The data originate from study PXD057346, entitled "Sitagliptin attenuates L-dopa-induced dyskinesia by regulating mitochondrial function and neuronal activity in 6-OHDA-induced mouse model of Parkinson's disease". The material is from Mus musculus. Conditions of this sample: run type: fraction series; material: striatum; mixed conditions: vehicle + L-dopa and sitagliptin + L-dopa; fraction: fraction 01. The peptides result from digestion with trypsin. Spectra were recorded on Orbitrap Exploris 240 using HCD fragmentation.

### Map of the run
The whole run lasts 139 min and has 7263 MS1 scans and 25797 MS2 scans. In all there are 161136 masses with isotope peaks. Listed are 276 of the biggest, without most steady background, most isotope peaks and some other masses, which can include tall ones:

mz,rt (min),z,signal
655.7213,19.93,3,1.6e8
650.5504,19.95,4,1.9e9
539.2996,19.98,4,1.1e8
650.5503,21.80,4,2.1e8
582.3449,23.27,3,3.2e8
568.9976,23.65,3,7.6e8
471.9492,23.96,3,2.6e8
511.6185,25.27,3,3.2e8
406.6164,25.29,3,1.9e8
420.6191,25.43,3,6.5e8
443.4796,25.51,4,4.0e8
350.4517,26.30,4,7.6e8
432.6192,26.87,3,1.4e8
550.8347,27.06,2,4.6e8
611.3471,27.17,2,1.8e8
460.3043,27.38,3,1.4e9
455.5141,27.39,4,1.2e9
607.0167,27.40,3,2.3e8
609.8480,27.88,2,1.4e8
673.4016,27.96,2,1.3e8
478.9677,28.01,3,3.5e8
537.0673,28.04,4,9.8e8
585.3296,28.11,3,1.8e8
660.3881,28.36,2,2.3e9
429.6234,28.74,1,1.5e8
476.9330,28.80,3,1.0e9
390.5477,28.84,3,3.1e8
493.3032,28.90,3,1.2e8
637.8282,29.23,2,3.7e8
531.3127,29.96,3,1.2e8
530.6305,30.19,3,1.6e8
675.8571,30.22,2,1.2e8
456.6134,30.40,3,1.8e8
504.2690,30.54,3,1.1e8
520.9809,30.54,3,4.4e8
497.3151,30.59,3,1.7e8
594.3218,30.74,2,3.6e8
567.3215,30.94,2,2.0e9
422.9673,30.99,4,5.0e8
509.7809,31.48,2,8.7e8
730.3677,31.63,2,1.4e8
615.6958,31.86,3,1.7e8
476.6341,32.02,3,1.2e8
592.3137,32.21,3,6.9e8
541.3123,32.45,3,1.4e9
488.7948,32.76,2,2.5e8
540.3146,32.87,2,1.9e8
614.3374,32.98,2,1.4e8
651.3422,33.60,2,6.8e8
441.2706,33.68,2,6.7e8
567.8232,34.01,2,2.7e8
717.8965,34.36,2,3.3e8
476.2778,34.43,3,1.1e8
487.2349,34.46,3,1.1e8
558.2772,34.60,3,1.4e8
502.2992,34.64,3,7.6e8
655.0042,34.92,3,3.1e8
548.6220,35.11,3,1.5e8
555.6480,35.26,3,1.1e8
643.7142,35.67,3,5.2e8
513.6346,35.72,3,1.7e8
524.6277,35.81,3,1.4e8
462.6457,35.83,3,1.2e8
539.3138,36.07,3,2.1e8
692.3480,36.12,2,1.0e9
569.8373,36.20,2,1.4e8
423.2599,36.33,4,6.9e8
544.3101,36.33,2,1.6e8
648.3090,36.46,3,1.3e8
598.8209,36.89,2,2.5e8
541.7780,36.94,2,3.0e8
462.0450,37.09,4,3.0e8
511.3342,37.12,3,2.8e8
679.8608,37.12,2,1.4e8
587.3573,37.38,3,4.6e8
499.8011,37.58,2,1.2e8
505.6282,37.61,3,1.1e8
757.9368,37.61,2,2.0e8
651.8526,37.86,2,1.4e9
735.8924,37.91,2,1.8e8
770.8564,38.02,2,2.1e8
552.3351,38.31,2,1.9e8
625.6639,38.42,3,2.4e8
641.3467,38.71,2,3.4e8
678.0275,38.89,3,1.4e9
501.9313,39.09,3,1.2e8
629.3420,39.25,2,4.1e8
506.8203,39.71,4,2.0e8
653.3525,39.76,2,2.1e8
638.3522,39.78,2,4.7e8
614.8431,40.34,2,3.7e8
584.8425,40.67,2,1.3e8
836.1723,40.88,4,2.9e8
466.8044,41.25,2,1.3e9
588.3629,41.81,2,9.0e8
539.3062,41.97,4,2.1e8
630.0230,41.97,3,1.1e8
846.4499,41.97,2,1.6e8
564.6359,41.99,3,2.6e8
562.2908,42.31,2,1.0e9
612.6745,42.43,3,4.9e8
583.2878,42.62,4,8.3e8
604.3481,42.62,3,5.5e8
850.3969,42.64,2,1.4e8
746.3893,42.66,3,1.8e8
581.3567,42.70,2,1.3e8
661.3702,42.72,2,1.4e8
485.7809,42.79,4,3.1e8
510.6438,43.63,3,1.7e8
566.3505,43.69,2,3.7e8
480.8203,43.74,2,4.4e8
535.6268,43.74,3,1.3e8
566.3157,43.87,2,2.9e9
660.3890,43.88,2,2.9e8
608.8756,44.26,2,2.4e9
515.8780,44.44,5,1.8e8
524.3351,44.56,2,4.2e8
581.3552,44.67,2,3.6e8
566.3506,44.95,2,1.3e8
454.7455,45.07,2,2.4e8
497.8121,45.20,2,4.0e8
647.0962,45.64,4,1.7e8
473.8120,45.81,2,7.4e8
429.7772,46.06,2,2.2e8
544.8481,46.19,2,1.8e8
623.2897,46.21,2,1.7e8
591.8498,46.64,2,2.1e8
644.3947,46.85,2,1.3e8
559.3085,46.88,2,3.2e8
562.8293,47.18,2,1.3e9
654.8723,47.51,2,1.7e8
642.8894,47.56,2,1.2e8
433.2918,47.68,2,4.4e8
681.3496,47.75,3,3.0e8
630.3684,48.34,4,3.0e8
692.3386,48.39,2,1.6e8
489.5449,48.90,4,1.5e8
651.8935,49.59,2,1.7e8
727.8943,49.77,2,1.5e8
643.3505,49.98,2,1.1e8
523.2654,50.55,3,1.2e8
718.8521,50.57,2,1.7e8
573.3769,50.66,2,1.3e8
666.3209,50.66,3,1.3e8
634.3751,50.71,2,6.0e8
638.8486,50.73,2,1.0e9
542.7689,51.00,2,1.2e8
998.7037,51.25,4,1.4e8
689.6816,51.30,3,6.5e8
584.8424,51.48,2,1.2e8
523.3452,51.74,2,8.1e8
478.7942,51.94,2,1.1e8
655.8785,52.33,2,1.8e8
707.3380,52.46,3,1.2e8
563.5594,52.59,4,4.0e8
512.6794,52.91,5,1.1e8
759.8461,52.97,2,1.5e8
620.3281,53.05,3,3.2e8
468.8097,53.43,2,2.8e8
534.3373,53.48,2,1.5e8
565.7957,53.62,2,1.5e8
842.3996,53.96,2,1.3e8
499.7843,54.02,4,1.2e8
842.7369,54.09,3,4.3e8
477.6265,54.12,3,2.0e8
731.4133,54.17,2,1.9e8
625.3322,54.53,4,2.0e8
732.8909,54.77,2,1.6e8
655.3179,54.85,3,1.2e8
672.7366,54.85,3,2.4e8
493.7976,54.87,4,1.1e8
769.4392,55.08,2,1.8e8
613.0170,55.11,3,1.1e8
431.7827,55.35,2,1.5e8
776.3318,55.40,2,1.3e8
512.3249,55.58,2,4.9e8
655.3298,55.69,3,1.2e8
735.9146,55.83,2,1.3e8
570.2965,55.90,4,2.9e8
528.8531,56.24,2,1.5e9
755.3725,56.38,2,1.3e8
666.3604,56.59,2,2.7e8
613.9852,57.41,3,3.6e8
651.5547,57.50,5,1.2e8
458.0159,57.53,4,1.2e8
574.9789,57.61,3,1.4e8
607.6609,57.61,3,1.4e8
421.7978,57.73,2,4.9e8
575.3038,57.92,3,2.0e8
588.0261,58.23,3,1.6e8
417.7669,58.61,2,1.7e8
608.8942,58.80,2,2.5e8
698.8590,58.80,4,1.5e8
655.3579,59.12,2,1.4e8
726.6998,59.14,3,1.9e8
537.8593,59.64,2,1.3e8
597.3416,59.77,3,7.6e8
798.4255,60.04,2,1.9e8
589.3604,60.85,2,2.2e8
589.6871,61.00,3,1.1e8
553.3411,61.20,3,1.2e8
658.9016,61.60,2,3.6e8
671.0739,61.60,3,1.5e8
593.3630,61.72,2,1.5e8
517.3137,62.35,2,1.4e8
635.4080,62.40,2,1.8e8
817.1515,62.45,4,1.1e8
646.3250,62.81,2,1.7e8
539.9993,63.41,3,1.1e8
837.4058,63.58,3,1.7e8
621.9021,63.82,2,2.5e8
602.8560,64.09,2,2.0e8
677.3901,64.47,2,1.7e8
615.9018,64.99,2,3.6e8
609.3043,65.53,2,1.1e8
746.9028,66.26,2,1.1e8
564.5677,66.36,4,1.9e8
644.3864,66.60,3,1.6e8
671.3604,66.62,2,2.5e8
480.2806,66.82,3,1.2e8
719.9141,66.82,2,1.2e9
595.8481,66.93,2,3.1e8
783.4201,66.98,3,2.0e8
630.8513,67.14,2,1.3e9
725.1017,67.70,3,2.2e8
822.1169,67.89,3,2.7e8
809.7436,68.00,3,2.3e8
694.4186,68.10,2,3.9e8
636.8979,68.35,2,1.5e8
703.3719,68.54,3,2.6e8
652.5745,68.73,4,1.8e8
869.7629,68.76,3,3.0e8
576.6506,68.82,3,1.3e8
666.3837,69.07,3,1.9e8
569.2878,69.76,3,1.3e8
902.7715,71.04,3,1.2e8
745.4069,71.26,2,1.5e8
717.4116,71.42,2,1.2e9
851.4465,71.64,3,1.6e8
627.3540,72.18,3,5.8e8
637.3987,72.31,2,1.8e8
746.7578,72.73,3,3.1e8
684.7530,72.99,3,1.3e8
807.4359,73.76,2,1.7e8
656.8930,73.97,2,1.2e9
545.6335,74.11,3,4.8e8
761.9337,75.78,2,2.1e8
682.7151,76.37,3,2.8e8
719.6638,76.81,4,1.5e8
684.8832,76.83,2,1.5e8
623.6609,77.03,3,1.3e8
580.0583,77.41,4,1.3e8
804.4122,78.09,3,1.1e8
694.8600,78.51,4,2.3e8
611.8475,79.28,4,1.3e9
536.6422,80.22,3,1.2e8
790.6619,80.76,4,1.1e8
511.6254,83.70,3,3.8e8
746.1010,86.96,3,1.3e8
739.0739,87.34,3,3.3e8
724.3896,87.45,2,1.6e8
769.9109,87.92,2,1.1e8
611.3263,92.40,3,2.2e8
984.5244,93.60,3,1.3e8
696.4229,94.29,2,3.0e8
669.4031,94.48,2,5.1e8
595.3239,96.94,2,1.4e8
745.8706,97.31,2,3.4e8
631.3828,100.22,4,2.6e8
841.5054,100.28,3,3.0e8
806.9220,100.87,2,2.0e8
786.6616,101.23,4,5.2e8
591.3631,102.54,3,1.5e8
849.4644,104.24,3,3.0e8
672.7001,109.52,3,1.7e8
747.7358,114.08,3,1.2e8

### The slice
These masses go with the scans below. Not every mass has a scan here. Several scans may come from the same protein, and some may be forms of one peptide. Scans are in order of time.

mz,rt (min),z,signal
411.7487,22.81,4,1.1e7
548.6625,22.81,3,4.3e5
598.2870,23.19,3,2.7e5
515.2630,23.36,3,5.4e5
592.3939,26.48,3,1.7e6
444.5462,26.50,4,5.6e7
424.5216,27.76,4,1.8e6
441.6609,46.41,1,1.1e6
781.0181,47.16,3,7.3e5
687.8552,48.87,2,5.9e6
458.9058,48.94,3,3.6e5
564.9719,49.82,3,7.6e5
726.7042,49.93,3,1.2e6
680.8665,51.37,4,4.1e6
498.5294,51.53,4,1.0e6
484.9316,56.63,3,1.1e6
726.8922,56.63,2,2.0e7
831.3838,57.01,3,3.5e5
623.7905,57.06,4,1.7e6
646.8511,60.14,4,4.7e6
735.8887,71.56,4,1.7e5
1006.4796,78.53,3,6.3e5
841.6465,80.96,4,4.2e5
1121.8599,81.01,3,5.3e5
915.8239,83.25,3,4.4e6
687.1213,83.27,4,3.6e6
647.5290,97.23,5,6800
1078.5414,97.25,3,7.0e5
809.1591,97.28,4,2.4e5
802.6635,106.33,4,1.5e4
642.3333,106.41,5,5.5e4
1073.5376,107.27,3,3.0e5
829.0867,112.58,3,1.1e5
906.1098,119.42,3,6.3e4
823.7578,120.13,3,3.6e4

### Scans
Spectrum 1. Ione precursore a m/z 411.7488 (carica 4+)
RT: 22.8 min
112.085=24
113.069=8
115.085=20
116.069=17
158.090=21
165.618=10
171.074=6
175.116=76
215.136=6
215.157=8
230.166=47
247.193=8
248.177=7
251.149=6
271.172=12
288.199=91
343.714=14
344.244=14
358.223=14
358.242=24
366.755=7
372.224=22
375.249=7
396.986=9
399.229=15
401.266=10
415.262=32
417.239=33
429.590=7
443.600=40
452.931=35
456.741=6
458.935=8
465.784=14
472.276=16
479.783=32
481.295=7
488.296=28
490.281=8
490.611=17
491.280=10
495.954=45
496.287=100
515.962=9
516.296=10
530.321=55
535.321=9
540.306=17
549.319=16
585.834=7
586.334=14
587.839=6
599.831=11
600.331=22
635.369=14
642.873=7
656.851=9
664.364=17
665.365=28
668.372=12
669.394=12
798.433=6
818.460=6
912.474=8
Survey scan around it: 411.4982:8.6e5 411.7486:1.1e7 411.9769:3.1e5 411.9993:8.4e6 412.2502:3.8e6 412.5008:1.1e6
Peak annotations: y1 175.116; y2 288.199; y3 417.239; y4 530.321; y5^2+ 343.714; y8^3+ 429.590; b1 358.223; b2^2+ 358.242; b3^2+ 415.262; b4^2+ 479.783; b5^3+ 372.224; b7^3+ 452.931; y1-NH3 158.090; y2-NH3 271.172; y3-H2O 399.229; y5-NH3 669.394; y6-NH3 798.433; y7-NH3 912.474; y7-NH3^2+ 456.741; y8-NH3^2+ 635.369; b5-NH3^2+ 549.319; R-NH3 immonium 112.085; whole tag 230.166
Call: [TMT6plex]-QK[TMT6plex]NERLELR (99%)

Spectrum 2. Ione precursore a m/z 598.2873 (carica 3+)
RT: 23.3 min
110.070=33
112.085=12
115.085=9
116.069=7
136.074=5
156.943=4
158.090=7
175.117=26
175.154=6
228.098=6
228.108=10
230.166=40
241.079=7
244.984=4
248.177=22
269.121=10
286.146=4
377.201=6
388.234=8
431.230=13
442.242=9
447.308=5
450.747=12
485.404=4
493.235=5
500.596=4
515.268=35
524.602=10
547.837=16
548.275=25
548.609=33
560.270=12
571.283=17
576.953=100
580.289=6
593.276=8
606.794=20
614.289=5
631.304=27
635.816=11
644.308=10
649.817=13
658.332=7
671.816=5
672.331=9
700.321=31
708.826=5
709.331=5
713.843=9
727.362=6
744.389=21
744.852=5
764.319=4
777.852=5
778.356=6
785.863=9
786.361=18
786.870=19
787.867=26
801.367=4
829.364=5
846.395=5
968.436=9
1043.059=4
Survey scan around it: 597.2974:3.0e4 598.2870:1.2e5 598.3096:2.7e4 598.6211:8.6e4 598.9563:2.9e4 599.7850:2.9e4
Peak annotations: y1 175.117; y3 431.230; y4 560.270; y5 631.304; y6 744.389; y7^2+ 450.747; y8^2+ 515.268; y10^2+ 644.308; y11^2+ 708.826; b1 377.201; b4 764.319; y1-NH3 158.090; y2-NH3 286.146; y6-NH3 727.362; y11-NH3^2+ 700.321; b2-CH4SO 442.242; b3-CH4SO 571.283; b5-CH4SO 829.364; p-CH4SO^3+ 576.953; R-NH3 immonium 112.085; whole tag 230.166; y11^2+ M+1 709.331
Call: [TMT6plex]-M[Oxidation]EEEERLAEQQR (99%)

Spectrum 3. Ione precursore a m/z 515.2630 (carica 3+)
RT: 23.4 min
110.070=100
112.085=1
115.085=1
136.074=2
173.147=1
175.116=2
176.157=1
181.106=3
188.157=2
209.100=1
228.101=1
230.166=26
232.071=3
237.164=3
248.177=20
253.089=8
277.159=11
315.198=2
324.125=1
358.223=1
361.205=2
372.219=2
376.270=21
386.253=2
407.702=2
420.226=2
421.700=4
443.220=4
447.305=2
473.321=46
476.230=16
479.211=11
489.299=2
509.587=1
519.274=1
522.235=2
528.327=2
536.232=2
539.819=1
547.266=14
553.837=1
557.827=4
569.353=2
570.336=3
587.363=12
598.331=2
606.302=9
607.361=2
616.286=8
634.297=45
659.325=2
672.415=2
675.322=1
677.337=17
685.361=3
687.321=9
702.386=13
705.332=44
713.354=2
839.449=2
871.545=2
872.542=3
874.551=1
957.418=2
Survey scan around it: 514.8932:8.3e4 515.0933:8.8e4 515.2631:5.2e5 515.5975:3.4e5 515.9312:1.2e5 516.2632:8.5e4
Peak annotations: y1 376.270; y2 473.321; y2^2+ 237.164; y3 587.363; y4 702.386; y5 839.449; y5^2+ 420.226; b1 361.205; b2 476.230; b3 547.266; b4 634.297; b5 705.332; b6^2+ 421.700; b7 957.418; b7^2+ 479.211; b8^2+ 536.232; y3-H2O 569.353; y3-NH3 570.336; y4-NH3 685.361; b4-H2O 616.286; b5-H2O 687.321; a3 519.274; a4 606.302; a5 677.337; p-NH3^3+ 509.587; int(AH-CO) 181.106; int(AH) 209.100; int(HD) 253.089; int(AHD) 324.125; H immonium 110.070; whole tag 230.166
Call: [TMT6plex]-MDASAHDNPK[TMT6plex] (99%)

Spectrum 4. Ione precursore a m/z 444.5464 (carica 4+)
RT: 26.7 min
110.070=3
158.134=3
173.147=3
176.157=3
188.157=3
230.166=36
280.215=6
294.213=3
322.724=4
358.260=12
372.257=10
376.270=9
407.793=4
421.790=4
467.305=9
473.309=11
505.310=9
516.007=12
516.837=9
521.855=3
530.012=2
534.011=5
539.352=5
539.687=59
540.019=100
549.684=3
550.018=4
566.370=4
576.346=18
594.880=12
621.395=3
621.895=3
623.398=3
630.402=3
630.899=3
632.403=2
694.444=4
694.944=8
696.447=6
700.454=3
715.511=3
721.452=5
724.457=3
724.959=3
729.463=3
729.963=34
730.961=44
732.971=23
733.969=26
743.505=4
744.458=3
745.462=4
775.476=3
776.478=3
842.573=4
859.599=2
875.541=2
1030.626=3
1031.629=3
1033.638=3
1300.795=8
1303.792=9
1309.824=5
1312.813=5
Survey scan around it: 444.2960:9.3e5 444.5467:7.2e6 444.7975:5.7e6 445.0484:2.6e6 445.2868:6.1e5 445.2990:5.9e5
Peak annotations: y1 376.270; y2 505.310; y3 576.346; y4^2+ 467.305; y5^2+ 516.837; y6^2+ 566.370; y7^2+ 594.880; b1^2+ 294.213; b2^2+ 322.724; b3 743.505; b3^2+ 372.257; b4 842.573; b4^2+ 421.790; b7^2+ 700.454; y1-H2O 358.260; a3 715.511; whole tag 230.166
Call: [TMT6plex]-K[TMT6plex]GVVK[TMT6plex]AEK[TMT6plex] (99%)

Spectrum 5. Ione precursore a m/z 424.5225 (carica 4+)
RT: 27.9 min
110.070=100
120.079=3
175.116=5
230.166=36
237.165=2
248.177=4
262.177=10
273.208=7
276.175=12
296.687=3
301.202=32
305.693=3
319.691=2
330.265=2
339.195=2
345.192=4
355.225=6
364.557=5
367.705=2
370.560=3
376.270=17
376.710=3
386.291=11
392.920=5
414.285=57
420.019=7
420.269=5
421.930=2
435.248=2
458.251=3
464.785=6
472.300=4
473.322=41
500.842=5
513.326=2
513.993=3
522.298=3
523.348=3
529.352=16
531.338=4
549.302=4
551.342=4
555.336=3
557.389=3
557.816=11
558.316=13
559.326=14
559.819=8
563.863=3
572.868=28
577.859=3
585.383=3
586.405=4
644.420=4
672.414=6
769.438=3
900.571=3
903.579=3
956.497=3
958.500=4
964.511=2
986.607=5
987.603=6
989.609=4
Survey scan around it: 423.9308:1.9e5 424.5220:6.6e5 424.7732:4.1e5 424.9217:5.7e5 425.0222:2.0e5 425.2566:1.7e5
Peak annotations: y1 376.270; y2 473.322; y2^2+ 237.165; y3 586.405; y5^2+ 500.842; y6^2+ 529.352; y7^2+ 572.868; b1 301.202; b2 414.285; b3 551.342; b3^2+ 276.175; b4^2+ 319.691; b6^2+ 376.710; b7^2+ 555.336; b7^3+ 370.560; y7-H2O^2+ 563.863; b5-H2O^2+ 339.195; b6-H2O^2+ 367.705; a1 273.208; a2 386.291; a3 523.348; p-H2O^4+ 420.019; p-NH3^4+ 420.269; int(GGK[TMT6plex]) 472.300; int(GGK[TMT6plex]L) 585.383; H immonium 110.070; whole tag 230.166
Call: [TMT6plex]-ALHSGGK[TMT6plex]LPK[TMT6plex] (99%)

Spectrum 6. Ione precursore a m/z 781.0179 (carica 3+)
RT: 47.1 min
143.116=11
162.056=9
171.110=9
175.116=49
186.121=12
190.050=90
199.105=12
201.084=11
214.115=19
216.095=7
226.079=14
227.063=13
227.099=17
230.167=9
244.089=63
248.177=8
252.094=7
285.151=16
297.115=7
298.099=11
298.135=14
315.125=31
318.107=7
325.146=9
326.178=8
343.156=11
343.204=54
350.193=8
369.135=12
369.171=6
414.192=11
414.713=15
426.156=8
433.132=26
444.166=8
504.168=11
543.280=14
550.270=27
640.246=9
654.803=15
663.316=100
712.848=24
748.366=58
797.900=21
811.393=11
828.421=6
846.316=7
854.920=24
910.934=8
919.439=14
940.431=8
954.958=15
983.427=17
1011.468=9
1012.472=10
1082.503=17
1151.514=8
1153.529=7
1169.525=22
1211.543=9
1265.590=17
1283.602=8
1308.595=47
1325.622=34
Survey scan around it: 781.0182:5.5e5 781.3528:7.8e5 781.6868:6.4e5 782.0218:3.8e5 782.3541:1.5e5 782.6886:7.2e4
Peak annotations: y1 175.116; y3 343.204; y5 543.280; y6^2+ 350.193; y7 828.421; y7^2+ 414.713; y10^2+ 550.270; y12 1325.622; y12^2+ 663.316; y13^2+ 712.848; y14^2+ 748.366; y15^2+ 797.900; y16^2+ 854.920; y17^2+ 919.439; y18^2+ 954.958; y19^2+ 1012.472; b1 190.050; b2 318.107; b3 433.132; b4 504.168; b7 846.316; y3-NH3 326.178; y7-NH3 811.393; y8-NH3 940.431; y9-NH3 1011.468; y10-NH3 1082.503; y11-NH3 1211.543; y12-NH3 1308.595; y12-NH3^2+ 654.803; y17-NH3^2+ 910.934; b3-CH4SO 369.135; a1 162.056; int(VA-CO) 143.116; int(VA) 171.110; int(NV-CO) 186.121; int(PE-CO) 199.105; int(AE) 201.084; int(NV) 214.115; int(QD-CO) 216.095; int(PE) 227.099; int(QD) 244.089; int(NVA) 285.151; int(PEA) 298.135; int(QDA) 315.125; int(ENV-H2O) 325.146; int(ENV) 343.156; int(PEAA) 369.171; int(AENV) 414.192; int(QDAE) 444.166
Call: [Acetyl]-M[Oxidation]QDAENVAVPEAAEERAEPAR (99%)

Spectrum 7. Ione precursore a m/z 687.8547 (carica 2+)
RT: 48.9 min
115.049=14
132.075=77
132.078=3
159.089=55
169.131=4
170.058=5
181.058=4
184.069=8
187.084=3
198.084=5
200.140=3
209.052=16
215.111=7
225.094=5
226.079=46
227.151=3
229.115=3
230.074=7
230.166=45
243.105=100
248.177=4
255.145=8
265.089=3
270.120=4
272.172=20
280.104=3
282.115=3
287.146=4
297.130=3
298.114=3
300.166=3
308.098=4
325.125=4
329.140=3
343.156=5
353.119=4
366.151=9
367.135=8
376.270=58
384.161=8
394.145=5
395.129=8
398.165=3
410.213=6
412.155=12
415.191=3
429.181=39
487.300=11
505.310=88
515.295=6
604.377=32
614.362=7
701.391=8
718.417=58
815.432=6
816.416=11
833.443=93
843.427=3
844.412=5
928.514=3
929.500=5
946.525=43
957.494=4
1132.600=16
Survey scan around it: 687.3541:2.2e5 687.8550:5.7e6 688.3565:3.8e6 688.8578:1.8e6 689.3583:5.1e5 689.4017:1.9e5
Peak annotations: y1 376.270; y2 505.310; y3 604.377; y4 718.417; y5 833.443; y6 946.525; y7 1132.600; b2 243.105; b3 429.181; y2-H2O 487.300; y4-NH3 701.391; y5-H2O 815.432; y5-NH3 816.416; y6-H2O 928.514; y6-NH3 929.500; b2-H2O 225.094; b2-NH3 226.079; b3-NH3 412.155; a2 215.111; int(ID) 229.115; int(DN) 230.074; int(WI-CO) 272.172; int(WI) 300.166; int(DNV) 329.140; int(IDN) 343.156; int(WID) 415.191; W immonium 159.089; whole tag 230.166
Call: NQWIDNVEK[TMT6plex] (99%)

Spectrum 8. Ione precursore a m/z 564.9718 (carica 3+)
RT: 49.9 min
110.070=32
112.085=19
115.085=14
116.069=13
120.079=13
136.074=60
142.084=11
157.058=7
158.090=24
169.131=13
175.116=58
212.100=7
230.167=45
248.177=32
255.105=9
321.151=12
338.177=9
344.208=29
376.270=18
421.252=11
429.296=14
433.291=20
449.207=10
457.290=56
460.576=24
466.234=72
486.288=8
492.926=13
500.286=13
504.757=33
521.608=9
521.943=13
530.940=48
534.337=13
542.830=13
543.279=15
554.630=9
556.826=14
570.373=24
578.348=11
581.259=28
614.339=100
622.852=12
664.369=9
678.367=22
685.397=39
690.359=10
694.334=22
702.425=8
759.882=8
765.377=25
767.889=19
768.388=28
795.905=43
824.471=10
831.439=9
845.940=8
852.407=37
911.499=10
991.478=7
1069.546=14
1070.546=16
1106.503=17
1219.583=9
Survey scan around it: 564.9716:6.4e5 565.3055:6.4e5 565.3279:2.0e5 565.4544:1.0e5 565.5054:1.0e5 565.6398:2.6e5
Peak annotations: y1 175.116; y2 338.177; y3 466.234; y4 581.259; y6 765.377; y7 852.407; y8^2+ 504.757; b1 344.208; b2 457.290; b3 570.373; b4 685.397; b5^2+ 421.252; b7^2+ 500.286; b8^2+ 556.826; b9^2+ 614.339; b10^2+ 678.367; y1-NH3 158.090; y2-NH3 321.151; y3-NH3 449.207; y8-NH3 991.478; y9-NH3 1106.503; y10-NH3 1219.583; b5-NH3 824.471; b6-NH3 911.499; a2 429.296; R-NH3 immonium 112.085; Y immonium 136.074; whole tag 230.167
Call: [TMT6plex]-NLIDRSALDQYR (99%)

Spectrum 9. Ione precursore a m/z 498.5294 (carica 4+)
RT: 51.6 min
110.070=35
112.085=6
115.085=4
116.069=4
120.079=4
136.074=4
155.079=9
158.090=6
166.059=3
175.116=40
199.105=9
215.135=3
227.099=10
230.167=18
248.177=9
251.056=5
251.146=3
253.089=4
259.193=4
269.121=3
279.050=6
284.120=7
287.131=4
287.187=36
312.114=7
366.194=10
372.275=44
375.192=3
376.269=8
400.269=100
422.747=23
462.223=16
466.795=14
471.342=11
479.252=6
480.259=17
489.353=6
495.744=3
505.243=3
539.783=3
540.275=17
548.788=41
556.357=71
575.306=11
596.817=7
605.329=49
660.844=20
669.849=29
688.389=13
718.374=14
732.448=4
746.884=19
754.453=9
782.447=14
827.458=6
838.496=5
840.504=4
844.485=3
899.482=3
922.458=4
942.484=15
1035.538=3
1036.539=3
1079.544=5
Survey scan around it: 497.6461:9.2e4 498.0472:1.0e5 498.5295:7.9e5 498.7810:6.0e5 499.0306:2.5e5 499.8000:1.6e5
Peak annotations: y1 175.116; y3 375.192; y4 462.223; y5 575.306; y6 688.389; y7 844.485; y7^2+ 422.747; y8^2+ 480.259; y9^2+ 548.788; y9^3+ 366.194; y10^2+ 605.329; y11^2+ 669.849; y12^2+ 718.374; y12^3+ 479.252; y13^2+ 746.884; b1 287.187; b2 400.269; b4 556.357; b6 782.447; y1-NH3 158.090; y2-NH3 287.131; y7-NH3 827.458; y8-NH3 942.484; y9-NH3 1079.544; y9-H2O^2+ 539.783; y9-NH3^2+ 540.275; y10-NH3^2+ 596.817; y11-H2O^2+ 660.844; a1 259.193; a2 372.275; a3 471.342; a6 754.453; int(GP) 155.079; int(PE-CO) 199.105; int(PE) 227.099; int(LH) 251.146; int(HD) 253.089; int(GPE) 284.120; H immonium 110.070; R-NH3 immonium 112.085; whole tag 230.167
Call: [TMT6plex]-GLVGPELHDRLLSAER (99%)

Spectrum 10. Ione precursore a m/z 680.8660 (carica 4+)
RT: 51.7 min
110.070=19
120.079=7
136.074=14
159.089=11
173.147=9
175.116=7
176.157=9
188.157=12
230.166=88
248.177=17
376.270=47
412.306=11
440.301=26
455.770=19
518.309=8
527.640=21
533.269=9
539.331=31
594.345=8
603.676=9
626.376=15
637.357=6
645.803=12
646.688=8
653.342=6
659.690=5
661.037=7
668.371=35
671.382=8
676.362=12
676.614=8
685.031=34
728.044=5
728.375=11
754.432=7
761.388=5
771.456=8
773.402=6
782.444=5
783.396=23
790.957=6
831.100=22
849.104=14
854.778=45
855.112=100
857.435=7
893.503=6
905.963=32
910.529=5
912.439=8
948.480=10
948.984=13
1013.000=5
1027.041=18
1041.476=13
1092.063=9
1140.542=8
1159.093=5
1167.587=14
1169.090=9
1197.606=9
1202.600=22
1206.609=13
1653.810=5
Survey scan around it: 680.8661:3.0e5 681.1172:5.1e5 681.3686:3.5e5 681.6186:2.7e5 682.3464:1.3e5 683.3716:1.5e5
Peak annotations: y1 376.270; y2 539.331; y3 668.371; y4 783.396; y5 912.439; y6 1041.476; y7 1140.542; y10^2+ 857.435; y11^2+ 905.963; b2 440.301; b3 626.376; b4 754.432; b5 910.529; b5^2+ 455.770; b9^2+ 790.957; b9^3+ 527.640; b11^3+ 603.676; b12^3+ 646.688; b13^2+ 1027.041; b13^3+ 685.031; b14^3+ 728.044; b5-NH3 893.503; b9-NH3^2+ 782.444; a2 412.306; p-H2O^4+ 676.362; p-NH3^4+ 676.614; int(PSK[TMT6plex]E) 671.382; Y immonium 136.074; W immonium 159.089; whole tag 230.166; b14^3+ M+1 728.375
Call: [TMT6plex]-PIWQRPSK[TMT6plex]EVEEDEYK[TMT6plex] (99%)

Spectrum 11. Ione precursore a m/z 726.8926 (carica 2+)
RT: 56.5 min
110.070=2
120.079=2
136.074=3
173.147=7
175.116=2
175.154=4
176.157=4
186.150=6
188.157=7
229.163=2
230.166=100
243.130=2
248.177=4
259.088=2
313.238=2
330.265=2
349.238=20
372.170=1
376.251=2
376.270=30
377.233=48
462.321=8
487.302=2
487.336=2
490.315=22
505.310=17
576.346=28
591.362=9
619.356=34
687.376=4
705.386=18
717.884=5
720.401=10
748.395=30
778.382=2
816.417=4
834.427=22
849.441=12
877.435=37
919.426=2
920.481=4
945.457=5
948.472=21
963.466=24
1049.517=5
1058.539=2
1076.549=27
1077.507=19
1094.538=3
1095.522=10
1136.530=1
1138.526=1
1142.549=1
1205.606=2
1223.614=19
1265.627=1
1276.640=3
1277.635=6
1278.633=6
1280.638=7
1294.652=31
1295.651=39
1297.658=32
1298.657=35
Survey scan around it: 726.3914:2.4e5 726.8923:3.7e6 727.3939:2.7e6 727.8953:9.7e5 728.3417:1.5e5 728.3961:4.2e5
Peak annotations: y1 376.270; y2 505.310; y3 576.346; y4 705.386; y5 834.427; y6 963.466; y7 1076.549; b1 377.233; b2 490.315; b3 619.356; b4 748.395; b5 877.435; b6 948.472; b7 1077.507; y2-H2O 487.302; y4-H2O 687.376; y5-H2O 816.417; y6-H2O 945.457; y7-H2O 1058.539; a1 349.238; a2 462.321; a3 591.362; a4 720.401; a5 849.441; a6 920.481; a7 1049.517; p-H2O^2+ 717.884; int(LE) 243.130; int(EE) 259.088; int(LEE) 372.170; F immonium 120.079; whole tag 230.166
Call: [TMT6plex]-FLEEEAEK[TMT6plex] (99%)

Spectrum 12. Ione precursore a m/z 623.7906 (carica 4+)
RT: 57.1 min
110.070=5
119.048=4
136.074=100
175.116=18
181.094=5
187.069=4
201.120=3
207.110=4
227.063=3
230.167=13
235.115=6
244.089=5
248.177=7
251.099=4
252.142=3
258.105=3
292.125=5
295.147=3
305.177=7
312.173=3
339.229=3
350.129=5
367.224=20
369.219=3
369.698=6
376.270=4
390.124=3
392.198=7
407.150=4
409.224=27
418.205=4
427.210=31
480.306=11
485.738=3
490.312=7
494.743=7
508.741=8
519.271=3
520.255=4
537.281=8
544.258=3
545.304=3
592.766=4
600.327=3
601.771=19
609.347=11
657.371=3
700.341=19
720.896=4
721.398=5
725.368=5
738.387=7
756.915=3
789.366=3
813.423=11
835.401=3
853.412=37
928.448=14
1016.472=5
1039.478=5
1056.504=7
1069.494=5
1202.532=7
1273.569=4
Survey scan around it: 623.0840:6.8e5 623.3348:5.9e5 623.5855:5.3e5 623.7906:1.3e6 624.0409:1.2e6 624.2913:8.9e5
Peak annotations: y1 175.116; y2 312.173; y3 409.224; y4 537.281; y5 700.341; y6 813.423; y7 928.448; y8 1056.504; b1 367.224; b2 480.306; b3 609.347; b3^2+ 305.177; b4 738.387; b4^2+ 369.698; b5 853.412; b5^2+ 427.210; b6 1016.472; b6^2+ 508.741; b7^2+ 544.258; b8 1202.532; b8^2+ 601.771; b9 1273.569; y2-NH3 295.147; y3-NH3 392.198; y4-H2O 519.271; y4-NH3 520.255; y8-NH3 1039.478; b5-H2O 835.401; b5-H2O^2+ 418.205; b7-H2O 1069.494; b8-H2O^2+ 592.766; a1 339.229; int(AD) 187.069; int(PH) 235.115; int(QD) 244.089; int(ADA) 258.105; int(YQ) 292.125; int(DYA) 350.129; int(YQD) 407.150; H immonium 110.070; Y immonium 136.074; whole tag 230.167
Call: [TMT6plex]-HLEEDYADAYQDLYQPHR (99%)

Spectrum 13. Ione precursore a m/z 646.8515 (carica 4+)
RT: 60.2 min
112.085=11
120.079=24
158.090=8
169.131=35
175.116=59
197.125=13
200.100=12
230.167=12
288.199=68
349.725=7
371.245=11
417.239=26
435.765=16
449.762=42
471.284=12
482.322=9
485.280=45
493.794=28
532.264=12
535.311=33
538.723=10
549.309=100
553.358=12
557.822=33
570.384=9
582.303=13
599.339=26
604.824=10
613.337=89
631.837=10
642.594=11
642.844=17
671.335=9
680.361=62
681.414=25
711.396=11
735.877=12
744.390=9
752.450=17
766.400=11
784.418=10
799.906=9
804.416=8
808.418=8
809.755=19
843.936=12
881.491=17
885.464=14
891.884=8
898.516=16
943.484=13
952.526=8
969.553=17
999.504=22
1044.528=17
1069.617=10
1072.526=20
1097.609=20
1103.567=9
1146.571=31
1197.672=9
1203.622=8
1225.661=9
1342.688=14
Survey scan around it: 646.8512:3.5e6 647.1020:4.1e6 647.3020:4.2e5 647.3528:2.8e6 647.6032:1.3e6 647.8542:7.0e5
Peak annotations: y1 175.116; y2 288.199; y3 417.239; y4 532.264; y9^2+ 582.303; y10^2+ 631.837; y11^2+ 680.361; y12^2+ 744.390; y13^2+ 808.418; y14^2+ 843.936; b3 570.384; b4^2+ 349.725; b6 898.516; b6^2+ 449.762; b7 969.553; b7^2+ 485.280; b8 1097.609; b8^2+ 549.309; b9 1225.661; b9^2+ 613.337; b11^2+ 711.396; b18^3+ 766.400; y1-NH3 158.090; y5-NH3 671.335; y6-NH3 784.418; y7-NH3 885.464; y8-NH3 999.504; y9-NH3 1146.571; y11-NH3 1342.688; y12-NH3^2+ 735.877; y13-NH3^2+ 799.906; b2-NH3 482.322; b3-NH3 553.358; b4-NH3 681.414; b5-NH3 752.450; b6-NH3 881.491; b7-NH3 952.526; b9-NH3^2+ 604.824; a8 1069.617; a9 1197.672; p-NH3^4+ 642.594; int(PV-CO) 169.131; int(PV) 197.125; int(AQ) 200.100; R-NH3 immonium 112.085; F immonium 120.079; whole tag 230.167; p-NH3^4+ M+1 642.844
Call: [TMT6plex]-LRAQAEAQQPVFNTLRDELR (99%)

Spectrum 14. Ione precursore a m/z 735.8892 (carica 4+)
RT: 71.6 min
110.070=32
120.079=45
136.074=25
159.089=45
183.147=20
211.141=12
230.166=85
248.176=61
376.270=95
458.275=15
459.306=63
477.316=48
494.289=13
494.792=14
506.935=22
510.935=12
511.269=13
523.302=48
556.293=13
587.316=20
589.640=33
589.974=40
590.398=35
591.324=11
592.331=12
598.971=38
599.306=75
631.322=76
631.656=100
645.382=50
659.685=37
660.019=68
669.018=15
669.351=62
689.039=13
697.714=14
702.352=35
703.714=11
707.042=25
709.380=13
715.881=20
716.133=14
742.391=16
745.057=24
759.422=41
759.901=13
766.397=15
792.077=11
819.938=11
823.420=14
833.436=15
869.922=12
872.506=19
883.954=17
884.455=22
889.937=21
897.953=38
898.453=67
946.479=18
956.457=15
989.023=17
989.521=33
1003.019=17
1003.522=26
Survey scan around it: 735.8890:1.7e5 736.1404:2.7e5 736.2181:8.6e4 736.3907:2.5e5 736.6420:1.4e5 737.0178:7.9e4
Peak annotations: y1 376.270; y2 523.302; y3 709.380; y4 823.420; b9^2+ 759.901; b9^3+ 506.935; b10^2+ 833.436; b11^2+ 897.953; b11^3+ 598.971; b12^2+ 946.479; b12^3+ 631.322; b13^2+ 1003.019; b13^3+ 669.018; y2-CH4SO 459.306; y3-CH4SO 645.382; y4-CH4SO 759.422; y5-CH4SO 872.506; F immonium 120.079; W immonium 159.089; whole tag 230.166; b11^3+ M+1 599.306; b12^3+ M+1 631.656; b11^2+ M+1 898.453; b13^2+ M+1 1003.522
Call: [TMT6plex]-ESREATEK[TMT6plex]EFEPLLNWM[Oxidation]K[TMT6plex] (98%)

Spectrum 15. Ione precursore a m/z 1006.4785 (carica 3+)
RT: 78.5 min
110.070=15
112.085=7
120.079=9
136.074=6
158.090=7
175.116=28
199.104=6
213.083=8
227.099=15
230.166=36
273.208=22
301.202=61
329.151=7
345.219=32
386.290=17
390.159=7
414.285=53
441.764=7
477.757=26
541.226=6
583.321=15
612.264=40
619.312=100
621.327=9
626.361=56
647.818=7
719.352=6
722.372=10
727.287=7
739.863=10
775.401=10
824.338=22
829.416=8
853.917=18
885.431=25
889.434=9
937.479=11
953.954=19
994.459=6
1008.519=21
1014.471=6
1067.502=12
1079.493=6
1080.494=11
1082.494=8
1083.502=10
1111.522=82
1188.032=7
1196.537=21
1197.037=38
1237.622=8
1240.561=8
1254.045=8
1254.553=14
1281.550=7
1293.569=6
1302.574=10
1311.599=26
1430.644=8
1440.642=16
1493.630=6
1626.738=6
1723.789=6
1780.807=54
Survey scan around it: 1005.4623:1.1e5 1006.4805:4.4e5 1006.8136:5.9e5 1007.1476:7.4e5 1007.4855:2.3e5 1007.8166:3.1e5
Peak annotations: y1 175.116; y3 345.219; y5 621.327; y6 722.372; y7 885.431; y8 1014.471; y9 1111.522; y10 1240.561; y11 1311.599; y12 1440.642; y14 1626.738; y15 1723.789; y16 1780.807; y22^2+ 1196.537; y23^2+ 1254.045; y24^2+ 1302.574; b1 301.202; b2 414.285; b4 626.361; b7^2+ 477.757; b10 1237.622; b10^2+ 619.312; b11^2+ 647.818; b13^2+ 739.863; b15^2+ 853.917; b16^2+ 889.434; b17^2+ 953.954; y1-NH3 158.090; y22-NH3^2+ 1188.032; y24-H2O^2+ 1293.569; b7-NH3 937.479; b8-NH3 1008.519; a1 273.208; a2 386.290; int(EP-CO) 199.104; int(PN[Deamidated]) 213.083; int(EP) 227.099; int(N[Deamidated]GR) 329.151; int(PEY) 390.159; int(PN[Deamidated]GRD) 541.226; int(PN[Deamidated]GRDA) 612.264; R-NH3 immonium 112.085; F immonium 120.079; Y immonium 136.074; whole tag 230.166; y22^2+ M+1 1197.037; y23^2+ M+1 1254.553
Call: [TMT6plex]-ALPN[Deamidated]GRDAPDGPSVEAEPEYTFEGLR (99%)

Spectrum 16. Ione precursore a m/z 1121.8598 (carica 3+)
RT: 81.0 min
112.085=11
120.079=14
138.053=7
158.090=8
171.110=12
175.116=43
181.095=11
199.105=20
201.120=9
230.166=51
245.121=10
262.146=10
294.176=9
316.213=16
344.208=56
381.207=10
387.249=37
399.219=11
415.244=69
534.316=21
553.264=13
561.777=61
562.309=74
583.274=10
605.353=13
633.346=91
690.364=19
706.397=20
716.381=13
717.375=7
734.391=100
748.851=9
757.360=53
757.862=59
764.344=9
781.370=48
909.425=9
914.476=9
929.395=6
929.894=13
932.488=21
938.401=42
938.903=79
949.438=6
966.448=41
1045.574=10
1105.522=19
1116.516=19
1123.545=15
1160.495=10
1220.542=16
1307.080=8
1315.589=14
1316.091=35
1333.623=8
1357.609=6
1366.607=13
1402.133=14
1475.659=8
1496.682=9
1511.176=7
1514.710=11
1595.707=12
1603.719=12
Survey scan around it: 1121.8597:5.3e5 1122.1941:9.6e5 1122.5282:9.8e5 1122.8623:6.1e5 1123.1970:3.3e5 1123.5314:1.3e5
Peak annotations: y1 175.116; y2 262.146; y5 583.274; y7 781.370; y8 909.425; y9 966.448; y10^2+ 561.777; y13^2+ 757.360; y16^2+ 938.401; y23^2+ 1315.589; b1 344.208; b2 415.244; b3 562.309; b4 633.346; b5 734.391; b7 932.488; b8 1045.574; y1-NH3 158.090; y2-NH3 245.121; y7-NH3 764.344; y10-NH3 1105.522; y10-NH3^2+ 553.264; y11-NH3 1220.542; y12-NH3 1333.623; y13-NH3 1496.682; y13-NH3^2+ 748.851; y16-H2O^2+ 929.395; y16-NH3^2+ 929.894; y23-NH3^2+ 1307.080; y24-NH3^2+ 1357.609; b5-H2O 716.381; b7-H2O 914.476; a1 316.213; a2 387.249; a3 534.316; a4 605.353; a5 706.397; int(TP-CO) 171.110; int(TP-H2O) 181.095; int(TP) 199.105; int(IS) 201.120; int(PTIS) 399.219; R-NH3 immonium 112.085; F immonium 120.079; whole tag 230.166; y13^2+ M+1 757.862; y16^2+ M+1 938.903; y23^2+ M+1 1316.091
Call: [TMT6plex]-NAFATPTISLQDSC[Carbamidomethyl]DYLDRGQPTSSFSR (99%)

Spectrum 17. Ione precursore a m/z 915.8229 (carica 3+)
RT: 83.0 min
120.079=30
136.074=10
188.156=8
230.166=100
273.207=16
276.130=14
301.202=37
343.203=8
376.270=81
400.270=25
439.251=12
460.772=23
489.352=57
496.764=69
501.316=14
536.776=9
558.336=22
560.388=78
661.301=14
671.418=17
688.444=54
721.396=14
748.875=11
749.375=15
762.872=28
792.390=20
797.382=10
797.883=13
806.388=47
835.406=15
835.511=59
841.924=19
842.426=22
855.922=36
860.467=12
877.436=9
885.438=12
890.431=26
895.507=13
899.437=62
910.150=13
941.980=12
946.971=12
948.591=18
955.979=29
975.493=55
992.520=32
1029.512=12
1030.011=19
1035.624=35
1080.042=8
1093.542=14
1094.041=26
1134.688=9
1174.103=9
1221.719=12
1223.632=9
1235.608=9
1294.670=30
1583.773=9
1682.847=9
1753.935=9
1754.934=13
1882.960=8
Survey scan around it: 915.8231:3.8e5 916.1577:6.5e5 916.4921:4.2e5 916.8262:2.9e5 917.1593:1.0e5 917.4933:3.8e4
Peak annotations: y1 376.270; y2 489.352; y3 560.388; y4 688.444; y5 835.511; y6 948.591; y7 1035.624; y8 1134.688; y9 1221.719; y14 1753.935; b1 301.202; b2 400.270; b3 501.316; b4 558.336; b5 721.396; b6^2+ 439.251; b7 992.520; b7^2+ 496.764; b12^2+ 762.872; b13^2+ 806.388; b14^2+ 855.922; b15^2+ 899.437; b16^2+ 955.979; b17^2+ 1029.512; b18^2+ 1093.542; y4-NH3 671.418; b6-NH3 860.467; b7-NH3 975.493; b8-NH3^2+ 536.776; b9-NH3 1235.608; b13-H2O^2+ 797.382; b13-NH3^2+ 797.883; b15-H2O^2+ 890.431; b16-H2O^2+ 946.971; a1 273.207; p-NH3^3+ 910.150; int(FQ) 276.130; F immonium 120.079; Y immonium 136.074; whole tag 230.166; b17^2+ M+1 1030.011; b18^2+ M+1 1094.041; y14 M+1 1754.934
Call: [TMT6plex]-AVTGYRDPYSGQSVSLFQALK[TMT6plex] (99%)

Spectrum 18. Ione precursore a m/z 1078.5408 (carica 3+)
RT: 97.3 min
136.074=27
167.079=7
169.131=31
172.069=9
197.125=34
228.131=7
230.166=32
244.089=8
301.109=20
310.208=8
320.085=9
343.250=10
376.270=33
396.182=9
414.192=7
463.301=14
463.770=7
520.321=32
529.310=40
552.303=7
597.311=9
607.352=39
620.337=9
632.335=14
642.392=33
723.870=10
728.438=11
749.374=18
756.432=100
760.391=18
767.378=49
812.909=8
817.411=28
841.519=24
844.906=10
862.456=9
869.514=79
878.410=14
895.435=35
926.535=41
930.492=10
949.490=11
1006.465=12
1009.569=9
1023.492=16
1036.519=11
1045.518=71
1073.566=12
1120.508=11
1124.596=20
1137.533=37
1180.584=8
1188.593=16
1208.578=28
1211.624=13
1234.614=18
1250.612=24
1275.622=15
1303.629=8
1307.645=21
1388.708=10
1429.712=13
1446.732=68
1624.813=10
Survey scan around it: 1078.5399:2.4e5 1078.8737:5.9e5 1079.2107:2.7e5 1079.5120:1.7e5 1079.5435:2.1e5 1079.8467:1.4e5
Peak annotations: y1 376.270; y2 463.301; y3 520.321; y4 607.352; y5 767.378; y6 895.435; y7 1023.492; y8 1137.533; y9 1250.612; y11 1446.732; y11^2+ 723.870; b1 343.250; b3 529.310; b4 642.392; b5 756.432; b6 869.514; b7 926.535; b8 1073.566; b9 1188.593; b10 1275.622; b11 1388.708; y5-H2O 749.374; y6-NH3 878.410; y7-NH3 1006.465; y8-NH3 1120.508; y11-NH3 1429.712; b8-CH4SO 1009.569; b9-CH4SO 1124.596; b10-CH4SO 1211.624; b14-CH4SO 1624.813; a5 728.438; a6 841.519; int(VP-CO) 169.131; int(GN) 172.069; int(VP) 197.125; int(LN) 228.131; int(NE) 244.089; int(GNE) 301.109; int(PVL) 310.208; int(GM[Oxidation]D) 320.085; int(GELN) 414.192; int(PVLNQ) 552.303; whole tag 230.166
Call: [TMT6plex]-LGELNIGM[Oxidation]DSLGNEVPVLNQQC[Carbamidomethyl]SGSK[TMT6plex] (99%)

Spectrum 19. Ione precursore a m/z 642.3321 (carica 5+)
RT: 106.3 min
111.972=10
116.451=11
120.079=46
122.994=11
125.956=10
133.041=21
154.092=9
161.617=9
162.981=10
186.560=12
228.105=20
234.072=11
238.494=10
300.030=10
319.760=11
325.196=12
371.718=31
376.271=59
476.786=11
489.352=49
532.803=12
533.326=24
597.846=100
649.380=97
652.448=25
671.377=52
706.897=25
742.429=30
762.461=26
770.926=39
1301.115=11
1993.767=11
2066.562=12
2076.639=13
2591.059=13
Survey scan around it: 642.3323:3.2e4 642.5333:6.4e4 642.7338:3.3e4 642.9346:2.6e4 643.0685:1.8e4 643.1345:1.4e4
Peak annotations: y1 376.271; y2 489.352; y3 649.380; y3^2+ 325.196; y4 762.461; b4 742.429; b4^2+ 371.718; b6^2+ 476.786; b7^2+ 533.326; b8^2+ 597.846; b9^2+ 671.377; b10^2+ 706.897; b11^2+ 770.926; F immonium 120.079; C(cam) immonium 133.041
Call: [TMT6plex]-RIQDPLIEFAQVC[Carbamidomethyl]SSDEDILC[Carbamidomethyl]LK[TMT6plex] (99%)

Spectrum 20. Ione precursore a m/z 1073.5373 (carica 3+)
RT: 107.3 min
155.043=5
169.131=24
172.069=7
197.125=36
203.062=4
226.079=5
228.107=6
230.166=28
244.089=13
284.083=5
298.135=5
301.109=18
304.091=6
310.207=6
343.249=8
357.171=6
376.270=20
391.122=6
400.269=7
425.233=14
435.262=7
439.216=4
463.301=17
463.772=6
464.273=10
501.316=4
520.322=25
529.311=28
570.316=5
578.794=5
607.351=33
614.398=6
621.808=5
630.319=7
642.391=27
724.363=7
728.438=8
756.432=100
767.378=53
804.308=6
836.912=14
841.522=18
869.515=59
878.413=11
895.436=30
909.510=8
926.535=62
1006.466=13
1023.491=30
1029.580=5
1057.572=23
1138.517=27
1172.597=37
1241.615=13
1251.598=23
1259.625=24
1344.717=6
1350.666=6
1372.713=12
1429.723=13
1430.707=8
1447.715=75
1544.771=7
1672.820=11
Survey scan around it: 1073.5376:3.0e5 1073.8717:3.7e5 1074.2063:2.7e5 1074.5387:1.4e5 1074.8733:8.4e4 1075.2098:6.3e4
Against scan 18, the neutral mass is about 15.01 Da lighter. The peaks in common include scan 18's b7, y1, y2, y3, y4, y5, y6 and y7.
Peak annotations: y1 376.270; y2 463.301; y3 520.322; y4 607.351; y5 767.378; y6 895.436; y7 1023.491; y8 1138.517; y9 1251.598; y10 1350.666; y11 1447.715; y11^2+ 724.363; b1 343.249; b2 400.269; b3 529.311; b4 642.391; b5 756.432; b6 869.515; b7 926.535; b8 1057.572; b9 1172.597; b10 1259.625; b11 1372.713; b12 1429.723; b14 1672.820; y6-NH3 878.413; y6-H2O^2+ 439.216; y7-NH3 1006.466; b7-NH3 909.510; b10-H2O 1241.615; a3 501.316; a4 614.398; a5 728.438; a6 841.522; a8 1029.580; a11 1344.717; int(VP-CO) 169.131; int(GN) 172.069; int(VP) 197.125; int(DS) 203.062; int(NE-H2O) 226.079; int(NE) 244.089; int(GNE) 301.109; int(GMD) 304.091; int(PVL) 310.207; int(ELN) 357.171; int(GMDS) 391.122; int(EVPV) 425.233; whole tag 230.166
Call: [TMT6plex]-LGELNIGMDSLGNEVPVLN[Deamidated]QQC[Carbamidomethyl]SGSK[TMT6plex] (99%)

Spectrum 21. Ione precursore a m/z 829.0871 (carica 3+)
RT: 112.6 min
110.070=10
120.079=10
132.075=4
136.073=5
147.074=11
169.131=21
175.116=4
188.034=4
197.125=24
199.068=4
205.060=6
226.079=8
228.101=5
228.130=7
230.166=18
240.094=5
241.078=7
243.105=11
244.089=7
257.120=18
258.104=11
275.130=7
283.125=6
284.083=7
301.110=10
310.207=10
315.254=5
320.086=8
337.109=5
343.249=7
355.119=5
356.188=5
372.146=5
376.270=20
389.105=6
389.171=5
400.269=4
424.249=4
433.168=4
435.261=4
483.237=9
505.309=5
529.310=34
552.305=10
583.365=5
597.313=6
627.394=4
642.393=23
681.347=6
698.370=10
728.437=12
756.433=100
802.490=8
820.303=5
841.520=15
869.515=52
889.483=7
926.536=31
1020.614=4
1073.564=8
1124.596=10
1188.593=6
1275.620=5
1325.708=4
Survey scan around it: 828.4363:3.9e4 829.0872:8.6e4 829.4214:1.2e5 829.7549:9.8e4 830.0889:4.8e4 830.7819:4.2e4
Compared with scan 18, the neutral mass is about 748.36 Da lighter. Shared peaks include scan 18's b3, b4, b5, b6, b7, b8, b9 and b10. Shifted by that mass: that scan's y6 to 147.074 (y1 here), y7 to 275.130 (y2 here), y8 to 389.171 (y3 here), y11 to 698.370 (y6 here).
Peak annotations: y1 147.074; y2 275.130; y3 389.171; y6 698.370; b1 343.249; b2 400.269; b3 529.310; b4 642.393; b5 756.433; b6 869.515; b7 926.536; b8 1073.564; b9 1188.593; b10 1275.620; y2-H2O 257.120; y2-NH3 258.104; y3-NH3 372.146; y6-NH3 681.347; b9-CH4SO 1124.596; a1 315.254; a5 728.437; a6 841.520; int(VP-CO) 169.131; int(VP) 197.125; int(GM[Oxidation]) 205.060; int(NE-H2O) 226.079; int(LN) 228.130; int(NQ) 243.105; int(NE) 244.089; int(GNE) 301.110; int(PVL) 310.207; int(GM[Oxidation]D) 320.086; int(LNQ) 356.188; int(PVLN) 424.249; int(IGM[Oxidation]D) 433.168; int(PVLNQ) 552.305; whole tag 230.166
Call: [TMT6plex]-LGELNIGM[Oxidation]DSLGNEVPVLNQQ (99%)

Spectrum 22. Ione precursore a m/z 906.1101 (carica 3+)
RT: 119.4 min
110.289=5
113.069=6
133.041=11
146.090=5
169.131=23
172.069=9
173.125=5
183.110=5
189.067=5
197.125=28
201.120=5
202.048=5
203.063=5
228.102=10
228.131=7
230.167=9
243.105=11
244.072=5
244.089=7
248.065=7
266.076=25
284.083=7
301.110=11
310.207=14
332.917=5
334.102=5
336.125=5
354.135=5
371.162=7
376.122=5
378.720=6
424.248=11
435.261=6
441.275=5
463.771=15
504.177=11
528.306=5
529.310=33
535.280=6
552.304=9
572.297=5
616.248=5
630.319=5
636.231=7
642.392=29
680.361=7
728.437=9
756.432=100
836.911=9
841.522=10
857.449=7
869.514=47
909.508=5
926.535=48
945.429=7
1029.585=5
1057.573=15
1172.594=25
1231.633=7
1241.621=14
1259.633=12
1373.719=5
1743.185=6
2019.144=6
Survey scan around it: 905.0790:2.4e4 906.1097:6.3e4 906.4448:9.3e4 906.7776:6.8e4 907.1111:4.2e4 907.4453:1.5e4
Relative to scan 21, the neutral mass is about 231.07 Da heavier. The peaks in common include scan 21's b3, b4, b5, b6 and b7.
Peak annotations: y2 266.076; y5 636.231; y8 945.429; b3 529.310; b4 642.392; b5 756.432; b6 869.514; b7 926.535; b8 1057.573; b9 1172.594; b10 1259.633; y2-H2O 248.065; y3-H2O 376.122; y4-H2O 504.177; b7-NH3 909.508; b10-H2O 1241.621; a5 728.437; a6 841.522; a8 1029.585; a10 1231.633; int(VP-CO) 169.131; int(GN) 172.069; int(SL-CO) 173.125; int(SL-H2O) 183.110; int(GM) 189.067; int(VP) 197.125; int(SL) 201.120; int(DS) 203.063; int(LN) 228.131; int(NQ) 243.105; int(NE) 244.089; int(GNE) 301.110; int(PVL) 310.207; int(MDS) 334.102; int(NQQ) 371.162; int(PVLN) 424.248; int(PVLNQ) 552.304; int(PVLNQQ) 680.361; C(cam) immonium 133.041; whole tag 230.167
Call: [TMT6plex]-LGELNIGMDSLGNEVPVLNQQC[Carbamidomethyl]S (90%)

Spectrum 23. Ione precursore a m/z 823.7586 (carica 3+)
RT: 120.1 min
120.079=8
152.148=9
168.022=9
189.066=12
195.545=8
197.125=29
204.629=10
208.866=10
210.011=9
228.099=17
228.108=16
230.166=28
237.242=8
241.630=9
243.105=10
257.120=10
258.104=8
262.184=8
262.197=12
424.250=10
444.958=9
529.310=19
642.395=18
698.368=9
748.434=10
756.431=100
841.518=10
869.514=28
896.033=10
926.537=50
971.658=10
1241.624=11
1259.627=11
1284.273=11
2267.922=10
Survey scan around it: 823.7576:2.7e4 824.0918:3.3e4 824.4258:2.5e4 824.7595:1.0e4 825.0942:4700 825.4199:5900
Relative to scan 21, this peptide measures about 15.99 Da lighter. Recurring here: scan 21's b3, b4, b5, b6, b7 and y6. Shifted by that mass: scan 21's b10 to 1259.627.
Peak annotations: y6 698.368; b3 529.310; b4 642.395; b5 756.431; b6 869.514; b7 926.537; b10 1259.627; y2-H2O 257.120; y2-NH3 258.104; b10-H2O 1241.624; a6 841.518; int(GM) 189.066; int(VP) 197.125; int(NQ) 243.105; int(PVLN) 424.250; whole tag 230.166
Call: [TMT6plex]-LGELNIGMDSLGNEVPVLNQQ (90%)

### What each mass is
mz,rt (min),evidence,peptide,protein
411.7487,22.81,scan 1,[TMT6plex]-QK[TMT6plex]NERLELR,Eif3b
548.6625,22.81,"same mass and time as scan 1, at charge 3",[TMT6plex]-QK[TMT6plex]NERLELR,Eif3b
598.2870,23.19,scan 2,[TMT6plex]-M[Oxidation]EEEERLAEQQR,Plec
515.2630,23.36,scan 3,[TMT6plex]-MDASAHDNPK[TMT6plex],Wdr47
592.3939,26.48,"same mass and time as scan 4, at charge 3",[TMT6plex]-K[TMT6plex]GVVK[TMT6plex]AEK[TMT6plex],Hmgb1
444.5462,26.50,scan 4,[TMT6plex]-K[TMT6plex]GVVK[TMT6plex]AEK[TMT6plex],Hmgb1
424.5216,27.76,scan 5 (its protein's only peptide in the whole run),[TMT6plex]-ALHSGGK[TMT6plex]LPK[TMT6plex],Pigl (rests on one peptide)
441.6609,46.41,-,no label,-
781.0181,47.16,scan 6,[Acetyl]-M[Oxidation]QDAENVAVPEAAEERAEPAR,Eif3b
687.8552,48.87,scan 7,NQWIDNVEK[TMT6plex],Vcl
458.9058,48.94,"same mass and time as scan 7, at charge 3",NQWIDNVEK[TMT6plex],Vcl
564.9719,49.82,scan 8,[TMT6plex]-NLIDRSALDQYR,Plec
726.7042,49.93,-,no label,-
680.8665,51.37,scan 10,[TMT6plex]-PIWQRPSK[TMT6plex]EVEEDEYK[TMT6plex],Hsp90b1
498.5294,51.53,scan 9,[TMT6plex]-GLVGPELHDRLLSAER,Plec
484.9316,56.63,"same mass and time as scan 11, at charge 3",[TMT6plex]-FLEEEAEK[TMT6plex],Plec
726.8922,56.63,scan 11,[TMT6plex]-FLEEEAEK[TMT6plex],Plec
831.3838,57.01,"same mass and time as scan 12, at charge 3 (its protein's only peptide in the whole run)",[TMT6plex]-HLEEDYADAYQDLYQPHR,Cacnb3 (rests on one peptide)
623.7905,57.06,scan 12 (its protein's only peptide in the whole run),[TMT6plex]-HLEEDYADAYQDLYQPHR,Cacnb3 (rests on one peptide)
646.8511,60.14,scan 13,[TMT6plex]-LRAQAEAQQPVFNTLRDELR,Plec
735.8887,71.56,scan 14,[TMT6plex]-ESREATEK[TMT6plex]EFEPLLNWM[Oxidation]K[TMT6plex],Hsp90b1
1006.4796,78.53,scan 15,[TMT6plex]-ALPN[Deamidated]GRDAPDGPSVEAEPEYTFEGLR,Plec
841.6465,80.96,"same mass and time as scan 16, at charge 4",[TMT6plex]-NAFATPTISLQDSC[Carbamidomethyl]DYLDRGQPTSSFSR,Supt6h
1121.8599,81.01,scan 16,[TMT6plex]-NAFATPTISLQDSC[Carbamidomethyl]DYLDRGQPTSSFSR,Supt6h
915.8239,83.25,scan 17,[TMT6plex]-AVTGYRDPYSGQSVSLFQALK[TMT6plex],Plec
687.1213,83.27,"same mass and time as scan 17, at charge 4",[TMT6plex]-AVTGYRDPYSGQSVSLFQALK[TMT6plex],Plec
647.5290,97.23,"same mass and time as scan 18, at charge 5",[TMT6plex]-LGELNIGM[Oxidation]DSLGNEVPVLNQQC[Carbamidomethyl]SGSK[TMT6plex],Wdr47
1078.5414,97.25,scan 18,[TMT6plex]-LGELNIGM[Oxidation]DSLGNEVPVLNQQC[Carbamidomethyl]SGSK[TMT6plex],Wdr47
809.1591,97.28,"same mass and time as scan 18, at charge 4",[TMT6plex]-LGELNIGM[Oxidation]DSLGNEVPVLNQQC[Carbamidomethyl]SGSK[TMT6plex],Wdr47
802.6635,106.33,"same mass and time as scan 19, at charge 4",[TMT6plex]-RIQDPLIEFAQVC[Carbamidomethyl]SSDEDILC[Carbamidomethyl]LK[TMT6plex],Supt6h
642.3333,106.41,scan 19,[TMT6plex]-RIQDPLIEFAQVC[Carbamidomethyl]SSDEDILC[Carbamidomethyl]LK[TMT6plex],Supt6h
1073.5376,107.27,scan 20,[TMT6plex]-LGELNIGMDSLGNEVPVLN[Deamidated]QQC[Carbamidomethyl]SGSK[TMT6plex],Wdr47
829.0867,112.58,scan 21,[TMT6plex]-LGELNIGM[Oxidation]DSLGNEVPVLNQQ,Wdr47
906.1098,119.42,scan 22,[TMT6plex]-LGELNIGMDSLGNEVPVLNQQC[Carbamidomethyl]S,Wdr47
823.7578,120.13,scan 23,[TMT6plex]-LGELNIGMDSLGNEVPVLNQQ,Wdr47

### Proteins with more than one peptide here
- Scans 1 and 6: 2 peptides of Eukaryotic translation initiation factor 3 subunit B (Eif3b, Q8JZQ9). These scans cover residues 1-21 and 760-768 of its 803 residues.
- Scans 2, 8, 9, 11, 13, 15 and 17: 7 peptides of Plectin (Plec, Q9QXS1). These scans cover residues 1280-1299, 1489-1500, 2410-2417, 2769-2794, 3245-3265, 3895-3910 and 4356-4367 of its 4691 residues.
- Scans 3, 18, 20, 21, 22 and 23: 4 peptides of WD repeat-containing protein 47 (Wdr47, Q8CGF6). These scans cover residues 484-509 and 640-649 of its 920 residues.
- Scans 10 and 14: 2 peptides of Endoplasmin (Hsp90b1, P08113). These scans cover residues 341-356 and 606-623 of its 802 residues.
- Scans 16 and 19: 2 peptides of Transcription elongation factor SPT6 (Supt6h, Q62383). These scans cover residues 323-350 and 919-941 of its 1726 residues.